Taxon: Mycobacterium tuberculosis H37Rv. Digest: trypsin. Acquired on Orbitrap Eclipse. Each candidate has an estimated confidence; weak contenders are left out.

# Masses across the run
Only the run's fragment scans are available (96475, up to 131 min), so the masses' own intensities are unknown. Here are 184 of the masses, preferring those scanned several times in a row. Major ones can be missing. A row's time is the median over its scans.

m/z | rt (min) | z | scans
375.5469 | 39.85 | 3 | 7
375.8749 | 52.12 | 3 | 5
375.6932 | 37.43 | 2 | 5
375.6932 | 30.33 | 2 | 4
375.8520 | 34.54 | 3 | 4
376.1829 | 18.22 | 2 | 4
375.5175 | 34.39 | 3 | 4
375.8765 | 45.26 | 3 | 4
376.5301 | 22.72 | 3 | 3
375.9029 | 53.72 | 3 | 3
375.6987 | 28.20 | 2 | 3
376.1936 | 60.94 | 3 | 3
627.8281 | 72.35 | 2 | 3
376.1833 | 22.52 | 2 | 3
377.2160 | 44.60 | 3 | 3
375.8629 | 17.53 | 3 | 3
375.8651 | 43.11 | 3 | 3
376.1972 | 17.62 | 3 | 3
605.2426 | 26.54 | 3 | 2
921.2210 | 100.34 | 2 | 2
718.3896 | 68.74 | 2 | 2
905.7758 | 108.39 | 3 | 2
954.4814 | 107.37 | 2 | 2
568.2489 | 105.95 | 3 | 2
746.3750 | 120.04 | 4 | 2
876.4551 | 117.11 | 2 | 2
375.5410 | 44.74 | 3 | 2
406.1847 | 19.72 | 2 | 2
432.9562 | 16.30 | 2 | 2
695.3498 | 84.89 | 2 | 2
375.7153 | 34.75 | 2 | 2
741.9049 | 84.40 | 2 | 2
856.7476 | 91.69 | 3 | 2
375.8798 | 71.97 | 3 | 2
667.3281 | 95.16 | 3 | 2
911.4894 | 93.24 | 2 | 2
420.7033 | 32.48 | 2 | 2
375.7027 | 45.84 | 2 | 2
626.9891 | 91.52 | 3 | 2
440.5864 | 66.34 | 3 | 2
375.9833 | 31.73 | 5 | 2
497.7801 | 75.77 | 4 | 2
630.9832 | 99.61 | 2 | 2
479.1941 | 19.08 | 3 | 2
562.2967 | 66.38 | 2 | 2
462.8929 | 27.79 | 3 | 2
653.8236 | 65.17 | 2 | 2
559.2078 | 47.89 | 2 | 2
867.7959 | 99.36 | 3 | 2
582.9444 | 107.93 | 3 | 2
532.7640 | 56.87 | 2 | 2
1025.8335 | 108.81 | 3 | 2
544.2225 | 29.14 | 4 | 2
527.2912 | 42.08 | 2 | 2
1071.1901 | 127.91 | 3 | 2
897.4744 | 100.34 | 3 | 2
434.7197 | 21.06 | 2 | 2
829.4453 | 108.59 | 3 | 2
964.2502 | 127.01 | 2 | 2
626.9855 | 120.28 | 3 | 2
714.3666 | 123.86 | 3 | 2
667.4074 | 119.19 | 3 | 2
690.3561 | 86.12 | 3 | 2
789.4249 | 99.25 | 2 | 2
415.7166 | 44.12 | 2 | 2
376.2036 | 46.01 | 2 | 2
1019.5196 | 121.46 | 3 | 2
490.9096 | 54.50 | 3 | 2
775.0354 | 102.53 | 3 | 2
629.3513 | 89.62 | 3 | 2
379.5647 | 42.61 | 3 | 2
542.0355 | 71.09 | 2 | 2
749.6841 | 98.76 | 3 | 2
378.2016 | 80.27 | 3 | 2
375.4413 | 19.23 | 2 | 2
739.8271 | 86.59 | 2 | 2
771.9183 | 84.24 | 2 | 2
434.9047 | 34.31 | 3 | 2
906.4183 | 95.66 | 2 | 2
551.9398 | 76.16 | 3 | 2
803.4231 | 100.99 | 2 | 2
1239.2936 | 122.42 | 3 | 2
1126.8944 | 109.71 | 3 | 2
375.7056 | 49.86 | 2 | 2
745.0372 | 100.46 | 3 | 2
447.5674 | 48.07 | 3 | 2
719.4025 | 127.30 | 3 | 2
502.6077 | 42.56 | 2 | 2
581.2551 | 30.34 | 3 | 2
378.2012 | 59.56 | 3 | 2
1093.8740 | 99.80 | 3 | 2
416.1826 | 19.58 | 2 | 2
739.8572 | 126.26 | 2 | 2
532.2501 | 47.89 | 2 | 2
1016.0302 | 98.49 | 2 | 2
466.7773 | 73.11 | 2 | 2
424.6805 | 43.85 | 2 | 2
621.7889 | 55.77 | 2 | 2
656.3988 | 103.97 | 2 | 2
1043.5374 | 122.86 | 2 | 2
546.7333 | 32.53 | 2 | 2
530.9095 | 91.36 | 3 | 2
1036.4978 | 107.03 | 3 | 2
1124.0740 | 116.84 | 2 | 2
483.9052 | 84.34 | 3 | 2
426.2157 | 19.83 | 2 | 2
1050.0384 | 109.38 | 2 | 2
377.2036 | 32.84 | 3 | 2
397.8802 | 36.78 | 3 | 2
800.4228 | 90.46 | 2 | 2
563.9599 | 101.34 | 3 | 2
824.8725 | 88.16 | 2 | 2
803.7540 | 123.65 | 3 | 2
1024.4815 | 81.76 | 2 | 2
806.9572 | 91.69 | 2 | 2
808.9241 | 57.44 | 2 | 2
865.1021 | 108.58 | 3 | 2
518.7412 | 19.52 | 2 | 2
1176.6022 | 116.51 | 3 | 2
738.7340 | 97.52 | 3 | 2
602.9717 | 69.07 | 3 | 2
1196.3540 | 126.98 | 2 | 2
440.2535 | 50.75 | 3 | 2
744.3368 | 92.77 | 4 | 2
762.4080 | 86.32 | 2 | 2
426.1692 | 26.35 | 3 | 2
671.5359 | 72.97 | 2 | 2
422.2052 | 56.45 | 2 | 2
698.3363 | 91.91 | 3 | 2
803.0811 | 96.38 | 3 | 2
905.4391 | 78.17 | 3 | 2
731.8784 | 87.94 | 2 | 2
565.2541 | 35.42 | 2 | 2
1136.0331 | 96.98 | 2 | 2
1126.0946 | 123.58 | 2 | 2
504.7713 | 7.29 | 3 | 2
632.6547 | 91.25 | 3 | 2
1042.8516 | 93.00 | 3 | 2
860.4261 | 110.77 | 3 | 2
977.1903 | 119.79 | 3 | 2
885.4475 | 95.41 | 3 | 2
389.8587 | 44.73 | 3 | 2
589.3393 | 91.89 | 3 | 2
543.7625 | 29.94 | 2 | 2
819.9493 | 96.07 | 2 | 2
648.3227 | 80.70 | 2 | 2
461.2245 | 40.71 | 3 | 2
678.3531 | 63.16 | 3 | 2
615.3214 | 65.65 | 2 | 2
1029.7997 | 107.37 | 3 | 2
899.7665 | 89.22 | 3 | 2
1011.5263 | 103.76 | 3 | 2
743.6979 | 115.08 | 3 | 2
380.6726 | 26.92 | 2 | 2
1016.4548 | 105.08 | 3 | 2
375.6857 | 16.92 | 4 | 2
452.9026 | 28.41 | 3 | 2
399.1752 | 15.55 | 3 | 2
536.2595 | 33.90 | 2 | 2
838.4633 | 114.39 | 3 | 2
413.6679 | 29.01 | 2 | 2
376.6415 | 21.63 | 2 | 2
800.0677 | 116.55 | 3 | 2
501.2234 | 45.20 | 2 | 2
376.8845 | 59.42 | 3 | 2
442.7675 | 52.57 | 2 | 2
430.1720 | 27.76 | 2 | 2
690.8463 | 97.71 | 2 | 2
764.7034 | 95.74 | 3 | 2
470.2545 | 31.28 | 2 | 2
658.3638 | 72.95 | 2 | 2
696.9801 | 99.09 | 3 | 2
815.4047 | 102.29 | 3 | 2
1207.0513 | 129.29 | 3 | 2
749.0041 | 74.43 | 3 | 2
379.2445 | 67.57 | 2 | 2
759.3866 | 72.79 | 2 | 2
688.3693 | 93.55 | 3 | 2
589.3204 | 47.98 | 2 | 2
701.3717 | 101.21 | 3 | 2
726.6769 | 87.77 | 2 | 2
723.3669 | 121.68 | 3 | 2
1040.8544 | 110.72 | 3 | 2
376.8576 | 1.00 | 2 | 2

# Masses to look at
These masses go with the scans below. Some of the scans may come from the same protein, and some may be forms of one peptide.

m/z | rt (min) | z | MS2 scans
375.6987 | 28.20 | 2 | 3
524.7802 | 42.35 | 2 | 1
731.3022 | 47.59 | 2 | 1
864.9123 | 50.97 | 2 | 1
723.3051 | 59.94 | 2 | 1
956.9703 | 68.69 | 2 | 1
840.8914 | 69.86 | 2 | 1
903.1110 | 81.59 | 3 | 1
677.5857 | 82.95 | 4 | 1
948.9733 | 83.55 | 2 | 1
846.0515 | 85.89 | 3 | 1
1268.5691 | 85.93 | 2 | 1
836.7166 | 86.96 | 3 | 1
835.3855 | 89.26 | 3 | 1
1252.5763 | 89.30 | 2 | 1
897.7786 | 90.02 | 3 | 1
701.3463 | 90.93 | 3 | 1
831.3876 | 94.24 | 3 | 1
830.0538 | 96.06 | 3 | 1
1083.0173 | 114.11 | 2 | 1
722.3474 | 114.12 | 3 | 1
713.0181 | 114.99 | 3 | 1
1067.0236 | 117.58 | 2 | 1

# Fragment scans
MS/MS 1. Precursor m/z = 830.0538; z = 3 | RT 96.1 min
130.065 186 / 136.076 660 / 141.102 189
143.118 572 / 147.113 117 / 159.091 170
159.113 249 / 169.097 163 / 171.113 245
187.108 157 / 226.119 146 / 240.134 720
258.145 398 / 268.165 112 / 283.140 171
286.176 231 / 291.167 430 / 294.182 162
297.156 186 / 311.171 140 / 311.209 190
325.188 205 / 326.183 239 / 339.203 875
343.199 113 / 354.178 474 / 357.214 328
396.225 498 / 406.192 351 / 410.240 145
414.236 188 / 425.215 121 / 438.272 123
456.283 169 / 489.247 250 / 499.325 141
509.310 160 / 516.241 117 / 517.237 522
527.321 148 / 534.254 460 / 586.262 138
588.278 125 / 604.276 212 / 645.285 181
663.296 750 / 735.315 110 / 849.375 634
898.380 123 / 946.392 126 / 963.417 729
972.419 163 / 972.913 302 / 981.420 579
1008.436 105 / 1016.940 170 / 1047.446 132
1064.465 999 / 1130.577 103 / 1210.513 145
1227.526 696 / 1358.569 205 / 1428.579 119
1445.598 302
Sequence: GISVVAPAGGAYSMYTNWEQDGSK
P(correct): 99%
Alternative assignments: n/a
Source protein: MPT51/MPB51 antigen (mpt51, P9WQN7)
What each peak is:
- 136.076: immonium Y
- 141.102: int AP-CO
- 143.118: a2
- 147.113: y1
- 159.091: immonium W
- 159.113: int SV-CO
- 169.097: int AP
- 171.113: b2
- 187.108: int SV
- 226.119: int PAG
- 240.134: b3-H2O
- 258.145: b3
- 268.165: int VAP
- 283.140: int PAGG
- 286.176: int SVV
- 291.167: y3
- 297.156: int APAG
- 339.203: b4-H2O
- 354.178: int PAGGA
- 357.214: b4
- 406.192: y4
- 438.272: b5-H2O
- 456.283: b5
- 499.325: a6
- 509.310: b6-H2O
- 516.241: y5-H2O
- 517.237: int PAGGAY
- 527.321: b6
- 534.254: y5
- 645.285: y6-H2O
- 663.296: y6
- 849.375: y7
- 946.392: y8-NH3
- 963.417: y8
- 972.419: y18-H2O++
- 972.913: y18-NH3++
- 981.420: y18++
- 1016.940: y19++
- 1047.446: y9-NH3
- 1064.465: y9
- 1130.577: b13
- 1210.513: y10-NH3
- 1227.526: y10
- 1358.569: y11
- 1428.579: y12-NH3
- 1445.598: y12

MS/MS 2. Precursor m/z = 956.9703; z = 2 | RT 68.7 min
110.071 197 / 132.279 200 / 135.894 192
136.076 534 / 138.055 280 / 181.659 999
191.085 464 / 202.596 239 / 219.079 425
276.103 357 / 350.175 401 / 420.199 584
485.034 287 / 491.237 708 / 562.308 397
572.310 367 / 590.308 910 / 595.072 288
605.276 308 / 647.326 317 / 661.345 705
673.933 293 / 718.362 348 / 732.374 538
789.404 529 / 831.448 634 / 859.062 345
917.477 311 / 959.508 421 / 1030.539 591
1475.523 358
Sequence: GLAPGGHAAVGAAQGGYGAM[Oxidation]AL
P(correct): 90%
Alternative assignments: n/a
Source protein: MPT51/MPB51 antigen (mpt51, P9WQN7)
What each peak is:
- 110.071: immonium H
- 136.076: immonium Y
- 276.103: int GAM[Oxidation]
- 350.175: y3
- 420.199: int PGGHA
- 491.237: int PGGHAA
- 562.308: a7
- 590.308: b7
- 661.345: b8
- 718.362: b17++
- 732.374: b9
- 831.448: b10
- 959.508: b12
- 1030.539: b13

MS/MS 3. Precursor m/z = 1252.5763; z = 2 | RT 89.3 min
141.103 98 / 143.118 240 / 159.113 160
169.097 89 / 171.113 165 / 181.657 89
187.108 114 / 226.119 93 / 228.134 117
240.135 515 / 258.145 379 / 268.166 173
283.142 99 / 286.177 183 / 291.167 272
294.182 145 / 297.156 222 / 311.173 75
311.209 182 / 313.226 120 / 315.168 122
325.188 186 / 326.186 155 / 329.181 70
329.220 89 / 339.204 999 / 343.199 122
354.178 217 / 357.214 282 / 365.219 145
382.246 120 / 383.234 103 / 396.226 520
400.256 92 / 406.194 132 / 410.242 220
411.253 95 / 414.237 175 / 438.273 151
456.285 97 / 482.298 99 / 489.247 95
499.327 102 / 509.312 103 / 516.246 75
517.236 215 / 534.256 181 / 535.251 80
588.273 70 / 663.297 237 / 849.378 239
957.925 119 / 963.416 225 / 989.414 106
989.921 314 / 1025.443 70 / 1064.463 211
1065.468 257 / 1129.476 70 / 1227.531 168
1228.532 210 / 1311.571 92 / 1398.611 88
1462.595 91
Against scan 1, this peptide measures about 16.00 Da heavier. Shared peaks include that scan's y3, y4, y5, y6, y7, y8, y9 and y10. Shifted by that mass, divided by the ion's charge: scan 1's y18++ to 989.414.
Sequence: GISVVAPAGGAYSM[Oxidation]YTNWEQDGSK
P(correct): 99%
Alternative assignments: n/a
Source protein: MPT51/MPB51 antigen (mpt51, P9WQN7)
What each peak is:
- 141.103: int AP-CO
- 143.118: a2
- 159.113: int SV-CO
- 169.097: int AP
- 171.113: b2
- 187.108: int SV
- 226.119: int PAG
- 240.135: b3-H2O
- 258.145: b3
- 268.166: int VAP
- 283.142: int PAGG
- 286.177: int SVV
- 291.167: y3
- 297.156: int APAG
- 329.220: a4
- 339.204: b4-H2O
- 354.178: int PAGGA
- 357.214: b4
- 406.194: y4
- 438.273: b5-H2O
- 456.285: b5
- 509.312: b6-H2O
- 516.246: y5-H2O
- 534.256: y5
- 663.297: y6
- 849.378: y7
- 963.416: y8
- 989.414: y18++
- 1064.463: y9
- 1065.468: y20-H2O++
- 1227.531: y10
- 1228.532: y10 isotope

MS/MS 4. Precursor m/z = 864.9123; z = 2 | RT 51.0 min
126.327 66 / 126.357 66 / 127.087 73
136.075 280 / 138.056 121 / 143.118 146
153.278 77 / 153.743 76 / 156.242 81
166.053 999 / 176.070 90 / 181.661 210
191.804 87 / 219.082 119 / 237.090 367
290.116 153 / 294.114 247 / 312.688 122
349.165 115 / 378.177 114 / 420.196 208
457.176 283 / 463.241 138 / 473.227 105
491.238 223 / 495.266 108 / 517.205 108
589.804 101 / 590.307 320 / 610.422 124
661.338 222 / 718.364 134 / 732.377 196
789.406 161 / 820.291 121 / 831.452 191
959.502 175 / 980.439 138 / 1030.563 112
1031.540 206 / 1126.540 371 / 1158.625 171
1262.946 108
Relative to scan 2, this peptide measures about 184.12 Da lighter. Shared peaks include scan 2's b7, b8, b9, b10, b12 and b17++. Shifted by that mass: scan 2's y3 to 166.053 (y1 here).
Sequence: GLAPGGHAAVGAAQGGYGAM[Oxidation]
P(correct): 99%
Alternative assignments: n/a
Source protein: MPT51/MPB51 antigen (mpt51, P9WQN7)
What each peak is:
- 136.075: immonium Y
- 143.118: a2
- 166.053: y1
- 219.082: y2-H2O
- 237.090: y2
- 294.114: y3
- 349.165: int PGGH
- 457.176: y4
- 491.238: int PGGHAA
- 590.307: b7
- 661.338: b8
- 718.364: b17++
- 732.377: b9
- 831.452: b10
- 959.502: b12
- 1030.563: b13

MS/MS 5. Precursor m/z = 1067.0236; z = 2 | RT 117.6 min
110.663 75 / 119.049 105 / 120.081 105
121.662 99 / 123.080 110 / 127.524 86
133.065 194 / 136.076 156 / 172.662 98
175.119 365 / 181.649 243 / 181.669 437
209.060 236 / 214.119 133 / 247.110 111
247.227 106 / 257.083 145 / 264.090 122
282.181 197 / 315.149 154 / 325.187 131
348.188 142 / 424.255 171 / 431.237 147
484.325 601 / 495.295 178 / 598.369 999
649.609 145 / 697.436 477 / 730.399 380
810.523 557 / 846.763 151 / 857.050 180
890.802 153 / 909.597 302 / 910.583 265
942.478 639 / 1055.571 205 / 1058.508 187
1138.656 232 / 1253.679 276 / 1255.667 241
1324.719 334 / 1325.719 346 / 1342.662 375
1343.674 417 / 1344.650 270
Sequence: QWDTFLSAELPDWLAANR
P(correct): 90%
Alternative assignments: n/a
Source protein: MPT51/MPB51 antigen (mpt51, P9WQN7)
What each peak is:
- 120.081: immonium F
- 175.119: y1
- 315.149: b2
- 431.237: y4
- 730.399: y6
- 942.478: y8
- 1055.571: y9
- 1058.508: prec-NH3++
- 1255.667: y11
- 1342.662: y12
- 1343.674: y12 isotope

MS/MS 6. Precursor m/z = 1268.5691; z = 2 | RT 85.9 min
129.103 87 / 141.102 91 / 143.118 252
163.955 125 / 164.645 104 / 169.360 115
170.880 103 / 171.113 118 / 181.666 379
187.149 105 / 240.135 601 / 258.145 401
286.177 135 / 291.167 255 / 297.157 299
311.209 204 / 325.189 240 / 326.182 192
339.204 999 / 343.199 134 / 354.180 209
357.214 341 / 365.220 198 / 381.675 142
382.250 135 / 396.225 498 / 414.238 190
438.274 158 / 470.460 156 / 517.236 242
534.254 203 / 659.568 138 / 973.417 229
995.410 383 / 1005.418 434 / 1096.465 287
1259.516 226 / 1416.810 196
Sequence: GISVVAPAGGAYSM[Oxidation]YTNW[Dioxidation]EQDGSK
P(correct): 40%
Alternative assignments: n/a
Source protein: MPT51/MPB51 antigen (mpt51, P9WQN7), if the peptide is right
What each peak is:
- 129.103: y1-H2O
- 143.118: a2
- 171.113: b2
- 240.135: b3-H2O
- 258.145: b3
- 286.177: int SVV
- 291.167: y3
- 297.157: int APAG
- 339.204: b4-H2O
- 354.180: int PAGGA
- 357.214: b4
- 438.274: b5-H2O
- 534.254: y5
- 973.417: y18-CH4SO++
- 995.410: y8
- 1005.418: y18++
- 1096.465: y9
- 1259.516: y10

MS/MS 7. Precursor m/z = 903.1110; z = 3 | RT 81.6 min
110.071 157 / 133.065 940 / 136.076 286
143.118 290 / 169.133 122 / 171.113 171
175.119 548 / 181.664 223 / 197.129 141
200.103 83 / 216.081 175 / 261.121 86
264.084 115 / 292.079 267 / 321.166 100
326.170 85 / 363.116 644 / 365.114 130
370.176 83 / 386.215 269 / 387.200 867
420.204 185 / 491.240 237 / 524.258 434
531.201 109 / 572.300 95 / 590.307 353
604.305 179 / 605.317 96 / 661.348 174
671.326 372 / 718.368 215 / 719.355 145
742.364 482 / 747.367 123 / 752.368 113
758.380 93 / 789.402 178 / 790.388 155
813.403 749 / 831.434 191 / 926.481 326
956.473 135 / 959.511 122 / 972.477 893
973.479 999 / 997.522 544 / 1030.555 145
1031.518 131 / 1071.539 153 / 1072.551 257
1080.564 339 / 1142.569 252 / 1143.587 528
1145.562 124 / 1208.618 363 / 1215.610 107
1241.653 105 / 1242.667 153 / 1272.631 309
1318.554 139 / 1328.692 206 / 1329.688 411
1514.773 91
Compared with scan 2, this peptide measures about 794.39 Da heavier. The peaks in common include scan 2's b7, b8, b10, b12, b13 and b17++.
Sequence: GLAPGGHAAVGAAQGGYGAM[Oxidation]ALAAFHPDR
P(correct): 99%
Alternative assignments: n/a
Source protein: MPT51/MPB51 antigen (mpt51, P9WQN7)
What each peak is:
- 110.071: immonium H
- 136.076: immonium Y
- 143.118: a2
- 171.113: b2
- 175.119: y1
- 200.103: int AQ
- 370.176: y3-NH3
- 387.200: y3
- 491.240: int PGGHAA
- 524.258: y4
- 572.300: b7-H2O
- 590.307: b7
- 661.348: b8
- 671.326: y5
- 718.368: b17++
- 742.364: y6
- 813.403: y7
- 831.434: b10
- 926.481: y8
- 959.511: b12
- 997.522: y9
- 1030.555: b13
- 1080.564: y10-CH4SO
- 1208.618: y12-CH4SO
- 1215.610: b15
- 1272.631: b16
Probably mixed in: C[Carbamidomethyl]MAISVAVPVGDQTAER, charge 2, m/z 902.44; its peaks: b2 292.079, b3 363.116, y5 604.305, y9 972.477, y10 1071.539, y12 1241.653

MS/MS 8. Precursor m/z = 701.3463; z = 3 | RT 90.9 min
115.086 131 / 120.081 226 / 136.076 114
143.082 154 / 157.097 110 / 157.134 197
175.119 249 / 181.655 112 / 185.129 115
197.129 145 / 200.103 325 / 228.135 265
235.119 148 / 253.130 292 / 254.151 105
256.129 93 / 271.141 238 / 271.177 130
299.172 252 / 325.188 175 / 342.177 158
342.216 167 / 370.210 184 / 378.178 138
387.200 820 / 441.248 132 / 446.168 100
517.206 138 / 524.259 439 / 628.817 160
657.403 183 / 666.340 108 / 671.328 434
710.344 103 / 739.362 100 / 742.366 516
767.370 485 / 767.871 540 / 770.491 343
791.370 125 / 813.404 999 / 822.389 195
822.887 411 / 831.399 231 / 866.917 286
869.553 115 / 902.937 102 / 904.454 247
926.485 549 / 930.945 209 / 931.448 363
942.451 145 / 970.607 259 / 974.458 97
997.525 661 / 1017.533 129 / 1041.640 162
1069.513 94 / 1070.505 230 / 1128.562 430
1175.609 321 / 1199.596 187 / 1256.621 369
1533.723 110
Relative to scan 7, this peptide measures about 605.29 Da lighter. Shared peaks include that scan's y1, y3, y4, y5, y6, y7, y8 and y9.
Sequence: AAVGAAQGGYGAMALAAFHPDR
P(correct): 99%
Alternative assignments: n/a
Source protein: MPT51/MPB51 antigen (mpt51, P9WQN7)
What each peak is:
- 115.086: a2
- 120.081: immonium F
- 136.076: immonium Y
- 143.082: b2
- 157.097: int VG
- 157.134: int AL-CO
- 175.119: y1
- 185.129: int AL
- 200.103: int AQ
- 228.135: int AVG
- 235.119: int HP
- 271.141: int AAQ
- 271.177: a4
- 299.172: b4
- 342.216: a5
- 370.210: b5
- 387.200: y3
- 441.248: b6
- 524.259: y4
- 628.817: y12++
- 671.328: y5
- 710.344: y13++
- 742.366: y6
- 767.370: y15++
- 767.871: y15++ isotope
- 813.404: y7
- 822.389: y16-H2O++
- 822.887: y16-NH3++
- 831.399: y16++
- 866.917: y17++
- 926.485: y8
- 930.945: y19++
- 931.448: y19++ isotope
- 997.525: y9
- 1128.562: y10
- 1199.596: y11
- 1256.621: y12
- 1533.723: y15

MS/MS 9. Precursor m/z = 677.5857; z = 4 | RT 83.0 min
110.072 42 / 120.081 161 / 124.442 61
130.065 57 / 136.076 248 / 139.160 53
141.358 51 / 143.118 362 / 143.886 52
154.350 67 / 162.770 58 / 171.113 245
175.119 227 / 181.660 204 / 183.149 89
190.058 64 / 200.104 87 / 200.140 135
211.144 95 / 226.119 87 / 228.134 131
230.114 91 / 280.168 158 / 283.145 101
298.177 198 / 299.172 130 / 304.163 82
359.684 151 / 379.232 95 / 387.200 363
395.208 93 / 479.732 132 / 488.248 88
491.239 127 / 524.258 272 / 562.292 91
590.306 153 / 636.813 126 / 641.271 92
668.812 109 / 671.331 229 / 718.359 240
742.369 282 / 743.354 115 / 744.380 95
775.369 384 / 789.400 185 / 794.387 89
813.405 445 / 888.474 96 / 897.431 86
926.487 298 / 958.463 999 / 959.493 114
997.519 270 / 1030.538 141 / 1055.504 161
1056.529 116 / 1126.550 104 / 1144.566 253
Same neutral mass as scan 7, at another charge. Recurring here: scan 7's y1, y3, y4, y5, y6, y7, y8 and y9.
Sequence: GLAPGGHAAVGAAQGGYGAM[Oxidation]ALAAFHPDR
P(correct): 98%
Alternative assignments: n/a
Source protein: MPT51/MPB51 antigen (mpt51, P9WQN7)
What each peak is:
- 110.072: immonium H
- 120.081: immonium F
- 136.076: immonium Y
- 143.118: a2
- 171.113: b2
- 175.119: y1
- 200.104: int AQ
- 226.119: int APG
- 228.134: int AVG
- 299.172: int AAVG
- 387.200: y3
- 491.239: int PGGHAA
- 524.258: y4
- 590.306: b7
- 636.813: y12++
- 671.331: y5
- 718.359: b17++
- 742.369: y6
- 775.369: y15++
- 813.405: y7
- 888.474: b11
- 926.487: y8
- 959.493: b12
- 997.519: y9
- 1030.538: b13
- 1126.550: y10-H2O
- 1144.566: y10

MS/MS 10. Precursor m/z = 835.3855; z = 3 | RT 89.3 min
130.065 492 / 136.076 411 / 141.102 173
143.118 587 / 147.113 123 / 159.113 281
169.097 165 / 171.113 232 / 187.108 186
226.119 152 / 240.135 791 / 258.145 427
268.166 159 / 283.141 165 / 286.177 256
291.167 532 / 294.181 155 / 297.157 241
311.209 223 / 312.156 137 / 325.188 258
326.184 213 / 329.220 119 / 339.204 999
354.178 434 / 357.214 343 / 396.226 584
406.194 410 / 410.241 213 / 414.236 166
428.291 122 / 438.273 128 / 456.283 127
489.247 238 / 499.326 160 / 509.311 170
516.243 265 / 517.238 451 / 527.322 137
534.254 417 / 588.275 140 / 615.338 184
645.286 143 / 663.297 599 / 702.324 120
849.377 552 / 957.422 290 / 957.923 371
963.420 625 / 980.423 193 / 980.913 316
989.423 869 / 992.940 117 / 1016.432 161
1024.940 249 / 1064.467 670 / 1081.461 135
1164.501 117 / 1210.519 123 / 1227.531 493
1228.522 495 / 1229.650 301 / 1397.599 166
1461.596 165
The same neutral mass as scan 3, at another charge and at about the same time. Recurring here: that scan's y4, y5, y6, y7, y8, y9, y10 and y18++.
Sequence: GISVVAPAGGAYSM[Oxidation]YTNWEQDGSK
P(correct): 99%
Alternative assignments: n/a
Source protein: MPT51/MPB51 antigen (mpt51, P9WQN7)
What each peak is:
- 136.076: immonium Y
- 141.102: int AP-CO
- 143.118: a2
- 147.113: y1
- 159.113: int SV-CO
- 169.097: int AP
- 171.113: b2
- 187.108: int SV
- 226.119: int PAG
- 240.135: b3-H2O
- 258.145: b3
- 268.166: int VAP
- 283.141: int PAGG
- 286.177: int SVV
- 291.167: y3
- 297.157: int APAG
- 329.220: a4
- 339.204: b4-H2O
- 354.178: int PAGGA
- 357.214: b4
- 406.194: y4
- 428.291: a5
- 438.273: b5-H2O
- 456.283: b5
- 499.326: a6
- 509.311: b6-H2O
- 516.243: y5-H2O
- 527.322: b6
- 534.254: y5
- 645.286: y6-H2O
- 663.297: y6
- 849.377: y7
- 957.422: y18-CH4SO++
- 957.923: y18-CH4SO++ isotope
- 963.420: y8
- 980.423: y18-H2O++
- 980.913: y18-NH3++
- 989.423: y18++
- 992.940: y19-CH4SO++
- 1016.432: y19-NH3++
- 1024.940: y19++
- 1064.467: y9
- 1227.531: y10
- 1397.599: y12-CH4SO
- 1461.596: y12

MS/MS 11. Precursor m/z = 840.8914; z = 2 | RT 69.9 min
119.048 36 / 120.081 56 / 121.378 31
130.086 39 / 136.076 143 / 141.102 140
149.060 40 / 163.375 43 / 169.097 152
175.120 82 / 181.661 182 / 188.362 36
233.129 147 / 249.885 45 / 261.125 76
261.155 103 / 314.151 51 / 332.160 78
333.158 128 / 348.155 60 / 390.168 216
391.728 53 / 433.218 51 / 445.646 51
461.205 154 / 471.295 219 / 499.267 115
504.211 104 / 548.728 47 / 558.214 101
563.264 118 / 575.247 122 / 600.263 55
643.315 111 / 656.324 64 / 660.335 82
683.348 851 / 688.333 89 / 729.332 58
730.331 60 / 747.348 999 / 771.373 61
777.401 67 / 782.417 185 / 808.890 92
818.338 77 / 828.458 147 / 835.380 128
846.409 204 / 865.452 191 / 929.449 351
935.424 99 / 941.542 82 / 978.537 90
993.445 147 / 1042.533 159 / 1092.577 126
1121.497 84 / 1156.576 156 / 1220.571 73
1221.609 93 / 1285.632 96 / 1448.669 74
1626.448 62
Sequence: APYENLM[Oxidation]VPSPSM[Oxidation]GR
P(correct): 99%
Alternative assignments: n/a
Source protein: MPT51/MPB51 antigen (mpt51, P9WQN7)
What each peak is:
- 136.076: immonium Y
- 141.102: a2
- 169.097: b2
- 175.120: y1
- 314.151: b3-H2O
- 332.160: b3
- 390.168: int PYE
- 461.205: b4
- 499.267: y5-CH4SO
- 504.211: int PYEN
- 558.214: b5-NH3
- 563.264: y5
- 575.247: b5
- 660.335: a6
- 683.348: y7-CH4SO
- 688.333: b6
- 729.332: y7-H2O
- 730.331: y7-NH3
- 747.348: y7
- 771.373: b7-CH4SO
- 782.417: y8-CH4SO
- 808.890: prec-CH4SO++
- 818.338: b7-NH3
- 835.380: b7
- 846.409: y8
- 929.449: y9-CH4SO
- 993.445: y9
- 1042.533: y10-CH4SO
- 1156.576: y11-CH4SO
- 1220.571: y11
- 1285.632: y12-CH4SO

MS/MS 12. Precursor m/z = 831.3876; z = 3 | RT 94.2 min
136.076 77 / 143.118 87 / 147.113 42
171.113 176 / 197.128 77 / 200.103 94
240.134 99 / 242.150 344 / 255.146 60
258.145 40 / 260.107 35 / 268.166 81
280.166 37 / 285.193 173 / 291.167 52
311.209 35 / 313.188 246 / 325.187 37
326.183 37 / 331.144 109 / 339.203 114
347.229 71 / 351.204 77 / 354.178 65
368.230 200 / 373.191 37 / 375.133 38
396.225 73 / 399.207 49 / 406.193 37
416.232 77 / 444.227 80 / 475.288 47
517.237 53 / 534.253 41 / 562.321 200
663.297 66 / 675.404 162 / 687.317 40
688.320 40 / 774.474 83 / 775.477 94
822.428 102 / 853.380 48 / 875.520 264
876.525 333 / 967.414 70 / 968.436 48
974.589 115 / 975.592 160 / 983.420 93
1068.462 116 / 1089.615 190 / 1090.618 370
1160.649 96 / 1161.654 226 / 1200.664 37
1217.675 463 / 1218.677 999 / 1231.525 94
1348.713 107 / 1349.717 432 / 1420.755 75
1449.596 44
Relative to scan 1, this peptide measures about 4.00 Da heavier. Shared peaks include scan 1's b2, b3, y1, y3, y4, y5 and y6. Shifted by that mass, divided by the ion's charge: that scan's y8 to 967.414, y9 to 1068.462, y10 to 1231.525, y12 to 1449.596, y18++ to 983.420.
Sequence: GISVVAPAGGAYSMYTNW[Trp->Kynurenin]EQDGSK
P(correct): 90%
Alternative assignments: n/a
Source protein: MPT51/MPB51 antigen (mpt51, P9WQN7)
What each peak is:
- 136.076: immonium Y
- 143.118: a2
- 147.113: y1
- 171.113: b2
- 240.134: b3-H2O
- 258.145: b3
- 291.167: y3
- 339.203: b4-H2O
- 406.193: y4
- 534.253: y5
- 663.297: y6
- 967.414: y8
- 983.420: y18++
- 1068.462: y9
- 1231.525: y10
- 1449.596: y12

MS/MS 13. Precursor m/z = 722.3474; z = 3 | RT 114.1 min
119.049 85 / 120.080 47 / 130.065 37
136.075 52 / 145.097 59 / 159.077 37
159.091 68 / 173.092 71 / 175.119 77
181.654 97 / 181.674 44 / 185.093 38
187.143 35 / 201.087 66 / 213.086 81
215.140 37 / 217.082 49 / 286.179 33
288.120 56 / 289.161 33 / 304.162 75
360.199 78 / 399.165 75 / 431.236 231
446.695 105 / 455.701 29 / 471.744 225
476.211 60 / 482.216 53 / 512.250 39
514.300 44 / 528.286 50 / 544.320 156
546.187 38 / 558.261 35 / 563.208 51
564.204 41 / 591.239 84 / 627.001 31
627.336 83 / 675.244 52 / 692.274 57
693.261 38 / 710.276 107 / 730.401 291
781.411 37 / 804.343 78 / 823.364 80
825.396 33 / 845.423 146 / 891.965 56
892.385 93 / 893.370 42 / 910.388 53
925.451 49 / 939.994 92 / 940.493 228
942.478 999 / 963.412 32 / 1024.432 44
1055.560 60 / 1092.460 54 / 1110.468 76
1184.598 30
Compared with scan 5, the neutral mass is about 31.99 Da heavier. Shared peaks include that scan's y1, y4, y6, y8 and y9.
Sequence: QW[Dioxidation]DTFLSAELPDWLAANR
P(correct): 85%
Alternative assignments: n/a
Source protein: MPT51/MPB51 antigen (mpt51, P9WQN7)
What each peak is:
- 120.080: immonium F
- 159.077: int SA
- 159.091: immonium W
- 173.092: int AE-CO
- 175.119: y1
- 185.093: int PD-CO
- 201.087: int AE
- 213.086: int PD
- 217.082: int DT
- 288.120: int SAE
- 289.161: y2
- 360.199: y3
- 399.165: int PDW
- 431.236: y4
- 471.744: y8++
- 512.250: int LPDW
- 528.286: y9++
- 544.320: y5
- 546.187: b4-NH3
- 563.208: b4
- 692.274: b5-H2O
- 710.276: b5
- 730.401: y6
- 823.364: b6
- 845.423: y7
- 892.385: b7-H2O
- 893.370: b7-NH3
- 910.388: b7
- 925.451: y8-NH3
- 942.478: y8
- 963.412: b8-H2O
- 1055.560: y9
- 1092.460: b9-H2O
- 1110.468: b9
- 1184.598: y10

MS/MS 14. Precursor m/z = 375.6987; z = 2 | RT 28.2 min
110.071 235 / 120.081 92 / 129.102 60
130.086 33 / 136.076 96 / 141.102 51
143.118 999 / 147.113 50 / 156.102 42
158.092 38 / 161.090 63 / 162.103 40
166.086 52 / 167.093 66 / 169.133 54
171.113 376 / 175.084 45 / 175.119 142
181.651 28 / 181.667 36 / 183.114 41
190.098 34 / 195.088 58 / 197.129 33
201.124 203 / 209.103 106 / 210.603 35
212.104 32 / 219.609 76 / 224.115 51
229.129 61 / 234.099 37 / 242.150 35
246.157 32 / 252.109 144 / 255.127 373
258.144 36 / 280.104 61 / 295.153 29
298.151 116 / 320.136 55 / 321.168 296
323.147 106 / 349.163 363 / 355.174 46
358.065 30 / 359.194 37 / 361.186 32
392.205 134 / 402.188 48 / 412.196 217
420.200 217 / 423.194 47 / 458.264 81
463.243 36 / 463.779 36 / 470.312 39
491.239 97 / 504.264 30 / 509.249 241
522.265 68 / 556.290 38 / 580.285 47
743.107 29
Sequence: GLAPGGHAA
P(correct): 99%
Alternative assignments: n/a
Source protein: MPT51/MPB51 antigen (mpt51, P9WQN7)
What each peak is:
- 110.071: immonium H
- 143.118: a2
- 161.090: y2
- 167.093: int GH-CO
- 171.113: b2
- 195.088: int GH
- 209.103: int HA
- 212.104: int PGG
- 242.150: b3
- 252.109: int GGH
- 255.127: y6++
- 298.151: y3
- 323.147: int GGHA
- 349.163: int PGGH
- 355.174: y4
- 412.196: y5
- 420.200: int PGGHA
- 509.249: y6
- 580.285: y7

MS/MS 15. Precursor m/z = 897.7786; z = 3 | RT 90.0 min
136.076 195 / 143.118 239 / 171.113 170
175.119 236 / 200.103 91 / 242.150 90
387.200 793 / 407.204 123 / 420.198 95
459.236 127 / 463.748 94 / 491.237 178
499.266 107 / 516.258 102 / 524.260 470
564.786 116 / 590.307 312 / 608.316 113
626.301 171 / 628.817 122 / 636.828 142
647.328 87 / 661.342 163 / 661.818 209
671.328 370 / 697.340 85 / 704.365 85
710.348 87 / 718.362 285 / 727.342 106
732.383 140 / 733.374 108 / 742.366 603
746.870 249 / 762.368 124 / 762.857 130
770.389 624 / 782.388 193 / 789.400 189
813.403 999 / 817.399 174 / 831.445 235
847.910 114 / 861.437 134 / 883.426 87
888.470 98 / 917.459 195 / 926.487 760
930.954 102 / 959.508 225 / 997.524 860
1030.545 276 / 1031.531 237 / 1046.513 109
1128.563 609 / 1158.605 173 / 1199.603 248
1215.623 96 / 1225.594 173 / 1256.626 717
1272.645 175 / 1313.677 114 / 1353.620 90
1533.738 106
Compared with scan 7, the neutral mass is about 16.00 Da lighter. Recurring here: that scan's y1, y3, y4, y5, y6, y7, y8 and y9.
Sequence: GLAPGGHAAVGAAQGGYGAMALAAFHPDR
P(correct): 99%
Alternative assignments: n/a
Source protein: MPT51/MPB51 antigen (mpt51, P9WQN7)
What each peak is:
- 136.076: immonium Y
- 143.118: a2
- 171.113: b2
- 175.119: y1
- 200.103: int AQ
- 242.150: b3
- 387.200: y3
- 407.204: y7++
- 420.198: int PGGHA
- 463.748: y8++
- 491.237: int PGGHAA
- 499.266: y9++
- 524.260: y4
- 564.786: y10++
- 590.307: b7
- 608.316: b15++
- 628.817: y12++
- 636.828: b16++
- 661.342: b8
- 671.328: y5
- 710.348: y13++
- 718.362: b17++
- 732.383: b9
- 742.366: y6
- 746.870: b18++
- 782.388: b19++
- 813.403: y7
- 817.399: y26+++
- 831.445: b10
- 847.910: b20++
- 883.426: b21++
- 888.470: b11
- 926.487: y8
- 930.954: y19++
- 959.508: b12
- 997.524: y9
- 1030.545: b13
- 1128.563: y10
- 1158.605: b14
- 1199.603: y11
- 1215.623: b15
- 1225.594: y26++
- 1256.626: y12
- 1272.645: b16
- 1533.738: y15
Probably mixed in: AAIPEGPINAVTEDELR, charge 2, m/z 897.97; its peaks: y6 762.368, y7 861.437, y9 1046.513, y12 1313.677

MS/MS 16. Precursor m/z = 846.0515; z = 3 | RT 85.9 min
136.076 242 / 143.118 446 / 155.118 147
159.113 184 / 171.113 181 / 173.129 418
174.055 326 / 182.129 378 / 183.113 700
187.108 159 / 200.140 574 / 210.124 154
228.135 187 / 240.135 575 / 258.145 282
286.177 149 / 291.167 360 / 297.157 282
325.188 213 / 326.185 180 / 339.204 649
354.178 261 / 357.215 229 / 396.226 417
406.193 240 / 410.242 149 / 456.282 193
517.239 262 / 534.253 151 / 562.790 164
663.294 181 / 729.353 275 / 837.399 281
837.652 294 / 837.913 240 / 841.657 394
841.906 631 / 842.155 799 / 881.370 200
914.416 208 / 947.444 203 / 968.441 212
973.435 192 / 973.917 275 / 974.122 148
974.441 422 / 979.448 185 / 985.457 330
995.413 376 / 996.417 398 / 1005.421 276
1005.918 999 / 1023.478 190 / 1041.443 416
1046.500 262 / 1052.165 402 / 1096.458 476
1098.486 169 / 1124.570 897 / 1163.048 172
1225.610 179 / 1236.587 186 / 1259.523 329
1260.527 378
Against scan 3, this peptide measures about 31.99 Da heavier. Shared peaks include scan 3's b2, b3, b4, b5, y3, y4, y5 and y6. Moved by the same mass, divided by the ion's charge: that scan's y7 to 881.370, y8 to 995.413, y9 to 1096.458, y10 to 1259.523, y18++ to 1005.421.
Sequence: GISVVAPAGGAYSM[Oxidation]YTNW[Dioxidation]EQDGSK
P(correct): 90%
Alternative assignments: n/a
Source protein: MPT51/MPB51 antigen (mpt51, P9WQN7)
What each peak is:
- 136.076: immonium Y
- 143.118: a2
- 171.113: b2
- 240.135: b3-H2O
- 258.145: b3
- 286.177: int SVV
- 291.167: y3
- 297.157: int APAG
- 339.204: b4-H2O
- 354.178: int PAGGA
- 357.215: b4
- 406.193: y4
- 456.282: b5
- 517.239: int PAGGAY
- 534.253: y5
- 663.294: y6
- 881.370: y7
- 995.413: y8
- 996.417: y18-H2O++
- 1005.421: y18++
- 1096.458: y9
- 1259.523: y10
- 1260.527: y10 isotope

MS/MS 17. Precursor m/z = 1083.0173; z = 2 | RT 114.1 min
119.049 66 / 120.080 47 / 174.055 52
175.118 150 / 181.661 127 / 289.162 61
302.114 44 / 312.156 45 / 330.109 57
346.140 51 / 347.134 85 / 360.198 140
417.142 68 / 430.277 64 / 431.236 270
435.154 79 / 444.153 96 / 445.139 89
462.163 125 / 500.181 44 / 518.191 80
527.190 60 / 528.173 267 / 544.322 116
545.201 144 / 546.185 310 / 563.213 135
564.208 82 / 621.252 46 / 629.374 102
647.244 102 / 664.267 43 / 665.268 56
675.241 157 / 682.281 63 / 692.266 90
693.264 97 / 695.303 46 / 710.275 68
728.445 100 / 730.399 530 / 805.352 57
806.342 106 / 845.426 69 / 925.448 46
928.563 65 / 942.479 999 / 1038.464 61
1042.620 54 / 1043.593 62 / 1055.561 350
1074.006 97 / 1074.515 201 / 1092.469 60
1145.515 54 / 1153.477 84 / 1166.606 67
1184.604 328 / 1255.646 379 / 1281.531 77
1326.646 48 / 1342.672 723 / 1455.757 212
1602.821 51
Same neutral mass as scan 13, in a different charge state and at about the same time. The peaks in common include that scan's y3, y4, y5, y6, y7, y8, y9 and y10.
Sequence: QW[Dioxidation]DTFLSAELPDWLAANR
P(correct): 90%
Alternative assignments: n/a
Source protein: MPT51/MPB51 antigen (mpt51, P9WQN7)
What each peak is:
- 120.080: immonium F
- 175.118: y1
- 289.162: y2
- 302.114: int DW
- 330.109: b2-NH3
- 347.134: b2
- 360.198: y3
- 417.142: int W[Dioxidation]DT-H2O
- 431.236: y4
- 435.154: int W[Dioxidation]DT
- 444.153: b3-H2O
- 445.139: b3-NH3
- 462.163: b3
- 544.322: y5
- 545.201: b4-H2O
- 546.185: b4-NH3
- 563.213: b4
- 682.281: a5
- 692.266: b5-H2O
- 710.275: b5
- 730.399: y6
- 805.352: b6-H2O
- 806.342: b6-NH3
- 845.426: y7
- 925.448: y8-NH3
- 942.479: y8
- 1055.561: y9
- 1074.006: prec-H2O++
- 1074.515: prec-H2O++ isotope
- 1092.469: b9-H2O
- 1184.604: y10
- 1255.646: y11
- 1342.672: y12
- 1455.757: y13
- 1602.821: y14

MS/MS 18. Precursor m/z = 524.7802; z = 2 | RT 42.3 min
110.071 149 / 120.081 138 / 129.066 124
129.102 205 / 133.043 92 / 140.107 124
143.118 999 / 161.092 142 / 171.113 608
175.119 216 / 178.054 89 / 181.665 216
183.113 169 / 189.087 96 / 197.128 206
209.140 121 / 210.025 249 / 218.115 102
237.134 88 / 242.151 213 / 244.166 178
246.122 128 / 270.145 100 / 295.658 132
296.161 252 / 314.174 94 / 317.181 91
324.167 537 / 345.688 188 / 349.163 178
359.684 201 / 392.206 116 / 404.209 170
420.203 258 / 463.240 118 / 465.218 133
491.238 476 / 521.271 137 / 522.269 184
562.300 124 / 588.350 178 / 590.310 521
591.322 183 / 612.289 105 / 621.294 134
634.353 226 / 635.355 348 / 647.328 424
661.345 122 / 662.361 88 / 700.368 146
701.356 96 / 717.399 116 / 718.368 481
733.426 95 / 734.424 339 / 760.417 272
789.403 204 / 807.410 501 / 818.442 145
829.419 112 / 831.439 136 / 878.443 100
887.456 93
Compared with scan 14, the neutral mass is about 298.16 Da heavier. Recurring here: that scan's b2, b3 and y2. Moved by the same mass, divided by the ion's charge: scan 14's y6 to 807.410 (y10 here), y6++ to 404.209 (y10++ here), y7 to 878.443 (y11 here).
Sequence: GLAPGGHAAVGAA
P(correct): 99%
Alternative assignments: n/a
Source protein: MPT51/MPB51 antigen (mpt51, P9WQN7)
What each peak is:
- 110.071: immonium H
- 143.118: a2
- 161.092: y2
- 171.113: b2
- 218.115: y3
- 242.151: b3
- 295.658: b7++
- 317.181: y4
- 349.163: int PGGH
- 404.209: y10++
- 491.238: int PGGHAA
- 590.310: b7
- 661.345: b8
- 807.410: y10
- 831.439: b10
- 878.443: y11

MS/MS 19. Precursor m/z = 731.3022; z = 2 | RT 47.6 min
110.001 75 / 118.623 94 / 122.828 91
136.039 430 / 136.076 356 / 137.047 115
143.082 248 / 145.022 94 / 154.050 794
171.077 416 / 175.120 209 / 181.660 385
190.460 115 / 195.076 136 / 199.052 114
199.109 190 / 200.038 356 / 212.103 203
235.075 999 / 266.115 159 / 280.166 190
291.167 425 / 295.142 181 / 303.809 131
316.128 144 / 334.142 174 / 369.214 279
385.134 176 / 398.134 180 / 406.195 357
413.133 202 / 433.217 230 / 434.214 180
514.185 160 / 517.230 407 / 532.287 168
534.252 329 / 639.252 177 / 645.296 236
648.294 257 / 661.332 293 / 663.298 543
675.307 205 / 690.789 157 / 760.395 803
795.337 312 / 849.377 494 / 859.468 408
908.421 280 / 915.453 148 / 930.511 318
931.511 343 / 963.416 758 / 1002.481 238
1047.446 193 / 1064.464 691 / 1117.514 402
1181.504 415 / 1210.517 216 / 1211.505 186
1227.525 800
Relative to scan 10, the neutral mass is about 1042.54 Da lighter. Shared peaks include that scan's y3, y4, y5, y6, y7, y8, y9 and y10.
Sequence: SM[Oxidation]YTNWEQDGSK
P(correct): 99%
Alternative assignments: n/a
Source protein: MPT51/MPB51 antigen (mpt51, P9WQN7)
What each peak is:
- 136.076: immonium Y
- 171.077: b2-CH4SO
- 235.075: b2
- 291.167: y3
- 334.142: b3-CH4SO
- 398.134: b3
- 406.195: y4
- 517.230: y5-NH3
- 534.252: y5
- 663.298: y6
- 849.377: y7
- 963.416: y8
- 1047.446: y9-NH3
- 1064.464: y9
- 1210.517: y10-NH3
- 1227.525: y10

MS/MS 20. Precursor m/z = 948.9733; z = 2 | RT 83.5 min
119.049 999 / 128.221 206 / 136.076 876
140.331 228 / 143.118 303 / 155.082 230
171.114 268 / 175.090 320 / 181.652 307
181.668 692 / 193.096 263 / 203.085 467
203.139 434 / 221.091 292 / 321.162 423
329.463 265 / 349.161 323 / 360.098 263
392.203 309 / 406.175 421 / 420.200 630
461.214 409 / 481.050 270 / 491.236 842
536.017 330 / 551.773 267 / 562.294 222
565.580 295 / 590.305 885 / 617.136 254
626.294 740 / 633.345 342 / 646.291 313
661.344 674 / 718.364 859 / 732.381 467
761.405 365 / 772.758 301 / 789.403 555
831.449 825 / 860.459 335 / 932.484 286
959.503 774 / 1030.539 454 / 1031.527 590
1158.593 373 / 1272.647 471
Compared with scan 2, this peptide measures about 15.99 Da lighter. The peaks in common include scan 2's b7, b8, b9, b10, b12, b13 and b17++.
Sequence: GLAPGGHAAVGAAQGGYGAMAL
P(correct): 99%
Alternative assignments: n/a
Source protein: MPT51/MPB51 antigen (mpt51, P9WQN7)
What each peak is:
- 136.076: immonium Y
- 143.118: a2
- 171.114: b2
- 203.139: y2
- 349.161: int PGGH
- 406.175: int QGGY
- 420.200: int PGGHA
- 491.236: int PGGHAA
- 590.305: b7
- 633.345: a8
- 661.344: b8
- 718.364: b17++
- 732.381: b9
- 831.449: b10
- 959.503: b12
- 1030.539: b13
- 1158.593: b14
- 1272.647: b16

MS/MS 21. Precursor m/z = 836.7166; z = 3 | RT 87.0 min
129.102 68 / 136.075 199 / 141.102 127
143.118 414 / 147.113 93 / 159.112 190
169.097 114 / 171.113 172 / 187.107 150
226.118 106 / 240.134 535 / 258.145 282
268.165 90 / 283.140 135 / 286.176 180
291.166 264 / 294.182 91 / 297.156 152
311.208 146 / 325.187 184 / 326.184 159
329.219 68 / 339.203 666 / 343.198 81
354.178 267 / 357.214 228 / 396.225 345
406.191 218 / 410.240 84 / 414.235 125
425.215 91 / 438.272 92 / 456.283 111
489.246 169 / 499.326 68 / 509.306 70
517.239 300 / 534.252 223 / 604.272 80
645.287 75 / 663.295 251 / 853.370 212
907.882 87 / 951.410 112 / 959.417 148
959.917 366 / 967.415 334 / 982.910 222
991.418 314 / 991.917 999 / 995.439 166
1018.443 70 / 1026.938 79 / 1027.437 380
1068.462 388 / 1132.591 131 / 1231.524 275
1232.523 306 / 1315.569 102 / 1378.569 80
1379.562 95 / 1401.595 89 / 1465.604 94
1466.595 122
Against scan 3, the neutral mass is about 3.99 Da heavier. Recurring here: scan 3's b2, b3, b4, b5, y3, y4, y5 and y6. Moved by the same mass, divided by the ion's charge: scan 3's y7 to 853.370, y8 to 967.415, y9 to 1068.462, y10 to 1231.524, y18++ to 991.418.
Sequence: GISVVAPAGGAYSM[Oxidation]YTNW[Trp->Kynurenin]EQDGSK
P(correct): 90%
Alternative assignments: n/a
Source protein: MPT51/MPB51 antigen (mpt51, P9WQN7)
What each peak is:
- 129.102: y1-H2O
- 136.075: immonium Y
- 141.102: int AP-CO
- 143.118: a2
- 147.113: y1
- 159.112: int SV-CO
- 169.097: int AP
- 171.113: b2
- 187.107: int SV
- 226.118: int PAG
- 240.134: b3-H2O
- 258.145: b3
- 268.165: int VAP
- 283.140: int PAGG
- 286.176: int SVV
- 291.166: y3
- 297.156: int APAG
- 329.219: a4
- 339.203: b4-H2O
- 354.178: int PAGGA
- 357.214: b4
- 406.191: y4
- 438.272: b5-H2O
- 456.283: b5
- 509.306: b6-H2O
- 517.239: int PAGGAY
- 534.252: y5
- 645.287: y6-H2O
- 663.295: y6
- 853.370: y7
- 959.417: y18-CH4SO++
- 967.415: y8
- 982.910: y18-NH3++
- 991.418: y18++
- 1026.938: y19++
- 1068.462: y9
- 1231.524: y10
- 1232.523: y10 isotope
- 1378.569: y11
- 1379.562: y11 isotope
- 1401.595: y12-CH4SO
- 1465.604: y12
- 1466.595: y12 isotope

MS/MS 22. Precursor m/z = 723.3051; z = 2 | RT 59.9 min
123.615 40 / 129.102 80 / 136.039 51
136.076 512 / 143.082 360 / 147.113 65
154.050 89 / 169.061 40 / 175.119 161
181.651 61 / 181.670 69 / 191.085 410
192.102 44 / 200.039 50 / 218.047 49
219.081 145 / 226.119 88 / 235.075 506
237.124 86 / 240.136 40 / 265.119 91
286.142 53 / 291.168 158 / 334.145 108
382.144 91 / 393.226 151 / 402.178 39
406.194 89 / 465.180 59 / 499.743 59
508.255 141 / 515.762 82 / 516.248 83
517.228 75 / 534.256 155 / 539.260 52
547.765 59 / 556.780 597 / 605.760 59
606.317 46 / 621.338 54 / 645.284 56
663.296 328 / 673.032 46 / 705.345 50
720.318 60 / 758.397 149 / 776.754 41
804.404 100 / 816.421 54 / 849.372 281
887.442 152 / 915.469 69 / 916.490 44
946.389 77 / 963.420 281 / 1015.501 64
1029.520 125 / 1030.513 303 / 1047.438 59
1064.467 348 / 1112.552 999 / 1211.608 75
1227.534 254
Relative to scan 19, the neutral mass is about 15.99 Da lighter. Shared peaks include that scan's y3, y4, y5, y6, y7, y8, y9 and y10. Moved by the same mass: that scan's b2 to 219.081, b3 to 382.144.
Sequence: SMYTNWEQDGSK
P(correct): 99%
Alternative assignments: n/a
Source protein: MPT51/MPB51 antigen (mpt51, P9WQN7)
What each peak is:
- 129.102: y1-H2O
- 136.076: immonium Y
- 147.113: y1
- 191.085: a2
- 219.081: b2
- 291.168: y3
- 382.144: b3
- 402.178: int TNW
- 406.194: y4
- 465.180: b4-H2O
- 517.228: y5-NH3
- 534.256: y5
- 605.760: y10-NH3++
- 645.284: y6-H2O
- 663.296: y6
- 849.372: y7
- 946.389: y8-NH3
- 963.420: y8
- 1047.438: y9-NH3
- 1064.467: y9
- 1227.534: y10

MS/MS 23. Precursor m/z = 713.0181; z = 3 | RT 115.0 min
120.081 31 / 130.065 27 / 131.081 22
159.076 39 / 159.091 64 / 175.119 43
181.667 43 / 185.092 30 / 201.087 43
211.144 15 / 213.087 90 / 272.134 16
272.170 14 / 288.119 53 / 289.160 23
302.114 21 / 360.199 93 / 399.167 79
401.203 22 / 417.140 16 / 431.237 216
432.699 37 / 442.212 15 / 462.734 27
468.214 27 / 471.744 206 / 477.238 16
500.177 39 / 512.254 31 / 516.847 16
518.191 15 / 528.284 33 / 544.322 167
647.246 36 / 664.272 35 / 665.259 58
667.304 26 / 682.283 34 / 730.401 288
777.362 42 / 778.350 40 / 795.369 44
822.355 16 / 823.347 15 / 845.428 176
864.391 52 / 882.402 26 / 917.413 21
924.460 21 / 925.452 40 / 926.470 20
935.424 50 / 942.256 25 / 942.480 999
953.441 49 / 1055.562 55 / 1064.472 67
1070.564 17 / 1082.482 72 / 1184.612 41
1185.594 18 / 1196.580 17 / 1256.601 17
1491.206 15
Compared with scan 5, the neutral mass is about 4.00 Da heavier. The peaks in common include scan 5's y1, y4, y6, y8 and y9.
Sequence: QW[Trp->Kynurenin]DTFLSAELPDWLAANR
P(correct): 90%
Alternative assignments: n/a
Source protein: MPT51/MPB51 antigen (mpt51, P9WQN7)
What each peak is:
- 120.081: immonium F
- 131.081: int SA-CO
- 159.076: int SA
- 159.091: immonium W
- 175.119: y1
- 185.092: int PD-CO
- 201.087: int AE
- 211.144: int LP
- 213.087: int PD
- 272.134: y2-NH3
- 288.119: int SAE
- 289.160: y2
- 302.114: b2-NH3
- 360.199: y3
- 399.167: int PDW
- 401.203: int LSAE
- 417.140: b3-NH3
- 431.237: y4
- 462.734: y8-H2O++
- 471.744: y8++
- 477.238: int DTFL
- 512.254: int LPDW
- 518.191: b4-NH3
- 528.284: y9++
- 544.322: y5
- 664.272: b5-H2O
- 665.259: b5-NH3
- 682.283: b5
- 730.401: y6
- 777.362: b6-H2O
- 795.369: b6
- 845.428: y7
- 864.391: b7-H2O
- 882.402: b7
- 925.452: y8-NH3
- 935.424: b8-H2O
- 942.480: y8
- 953.441: b8
- 1055.562: y9
- 1064.472: b9-H2O
- 1082.482: b9
- 1184.612: y10

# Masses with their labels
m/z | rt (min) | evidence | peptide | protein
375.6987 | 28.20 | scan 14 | GLAPGGHAA | mpt51
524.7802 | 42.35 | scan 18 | GLAPGGHAAVGAA | mpt51
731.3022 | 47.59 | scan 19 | SM[Oxidation]YTNWEQDGSK | mpt51
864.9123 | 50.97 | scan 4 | GLAPGGHAAVGAAQGGYGAM[Oxidation] | mpt51
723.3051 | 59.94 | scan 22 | SMYTNWEQDGSK | mpt51
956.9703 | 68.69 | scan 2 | GLAPGGHAAVGAAQGGYGAM[Oxidation]AL | mpt51
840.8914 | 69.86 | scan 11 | APYENLM[Oxidation]VPSPSM[Oxidation]GR | mpt51
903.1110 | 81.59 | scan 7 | GLAPGGHAAVGAAQGGYGAM[Oxidation]ALAAFHPDR | mpt51
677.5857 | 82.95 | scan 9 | GLAPGGHAAVGAAQGGYGAM[Oxidation]ALAAFHPDR | mpt51
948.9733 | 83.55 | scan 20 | GLAPGGHAAVGAAQGGYGAMAL | mpt51
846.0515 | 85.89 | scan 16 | GISVVAPAGGAYSM[Oxidation]YTNW[Dioxidation]EQDGSK | mpt51
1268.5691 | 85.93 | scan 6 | GISVVAPAGGAYSM[Oxidation]YTNW[Dioxidation]EQDGSK (only a guess) | mpt51, if the peptide is right
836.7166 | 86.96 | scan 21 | GISVVAPAGGAYSM[Oxidation]YTNW[Trp->Kynurenin]EQDGSK | mpt51
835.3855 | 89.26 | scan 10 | GISVVAPAGGAYSM[Oxidation]YTNWEQDGSK | mpt51
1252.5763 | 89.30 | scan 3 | GISVVAPAGGAYSM[Oxidation]YTNWEQDGSK | mpt51
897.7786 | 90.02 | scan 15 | GLAPGGHAAVGAAQGGYGAMALAAFHPDR | mpt51
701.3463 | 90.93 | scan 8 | AAVGAAQGGYGAMALAAFHPDR | mpt51
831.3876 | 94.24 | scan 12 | GISVVAPAGGAYSMYTNW[Trp->Kynurenin]EQDGSK | mpt51
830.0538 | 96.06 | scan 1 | GISVVAPAGGAYSMYTNWEQDGSK | mpt51
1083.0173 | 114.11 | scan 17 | QW[Dioxidation]DTFLSAELPDWLAANR | mpt51
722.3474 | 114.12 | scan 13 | QW[Dioxidation]DTFLSAELPDWLAANR | mpt51
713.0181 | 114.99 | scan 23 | QW[Trp->Kynurenin]DTFLSAELPDWLAANR | mpt51
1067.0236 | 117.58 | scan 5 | QWDTFLSAELPDWLAANR | mpt51

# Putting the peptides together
- Scans 1, 2, 3, 4, 5, 7, 8, 9, 10, 11, 12, 13, 14, 15, 16, 17, 18, 19, 20, 21, 22 and 23: 10 peptides of MPT51/MPB51 antigen (mpt51, P9WQN7). These scans cover residues 34-48 and 91-161 of its 299 residues. Scan 6 may belong here too.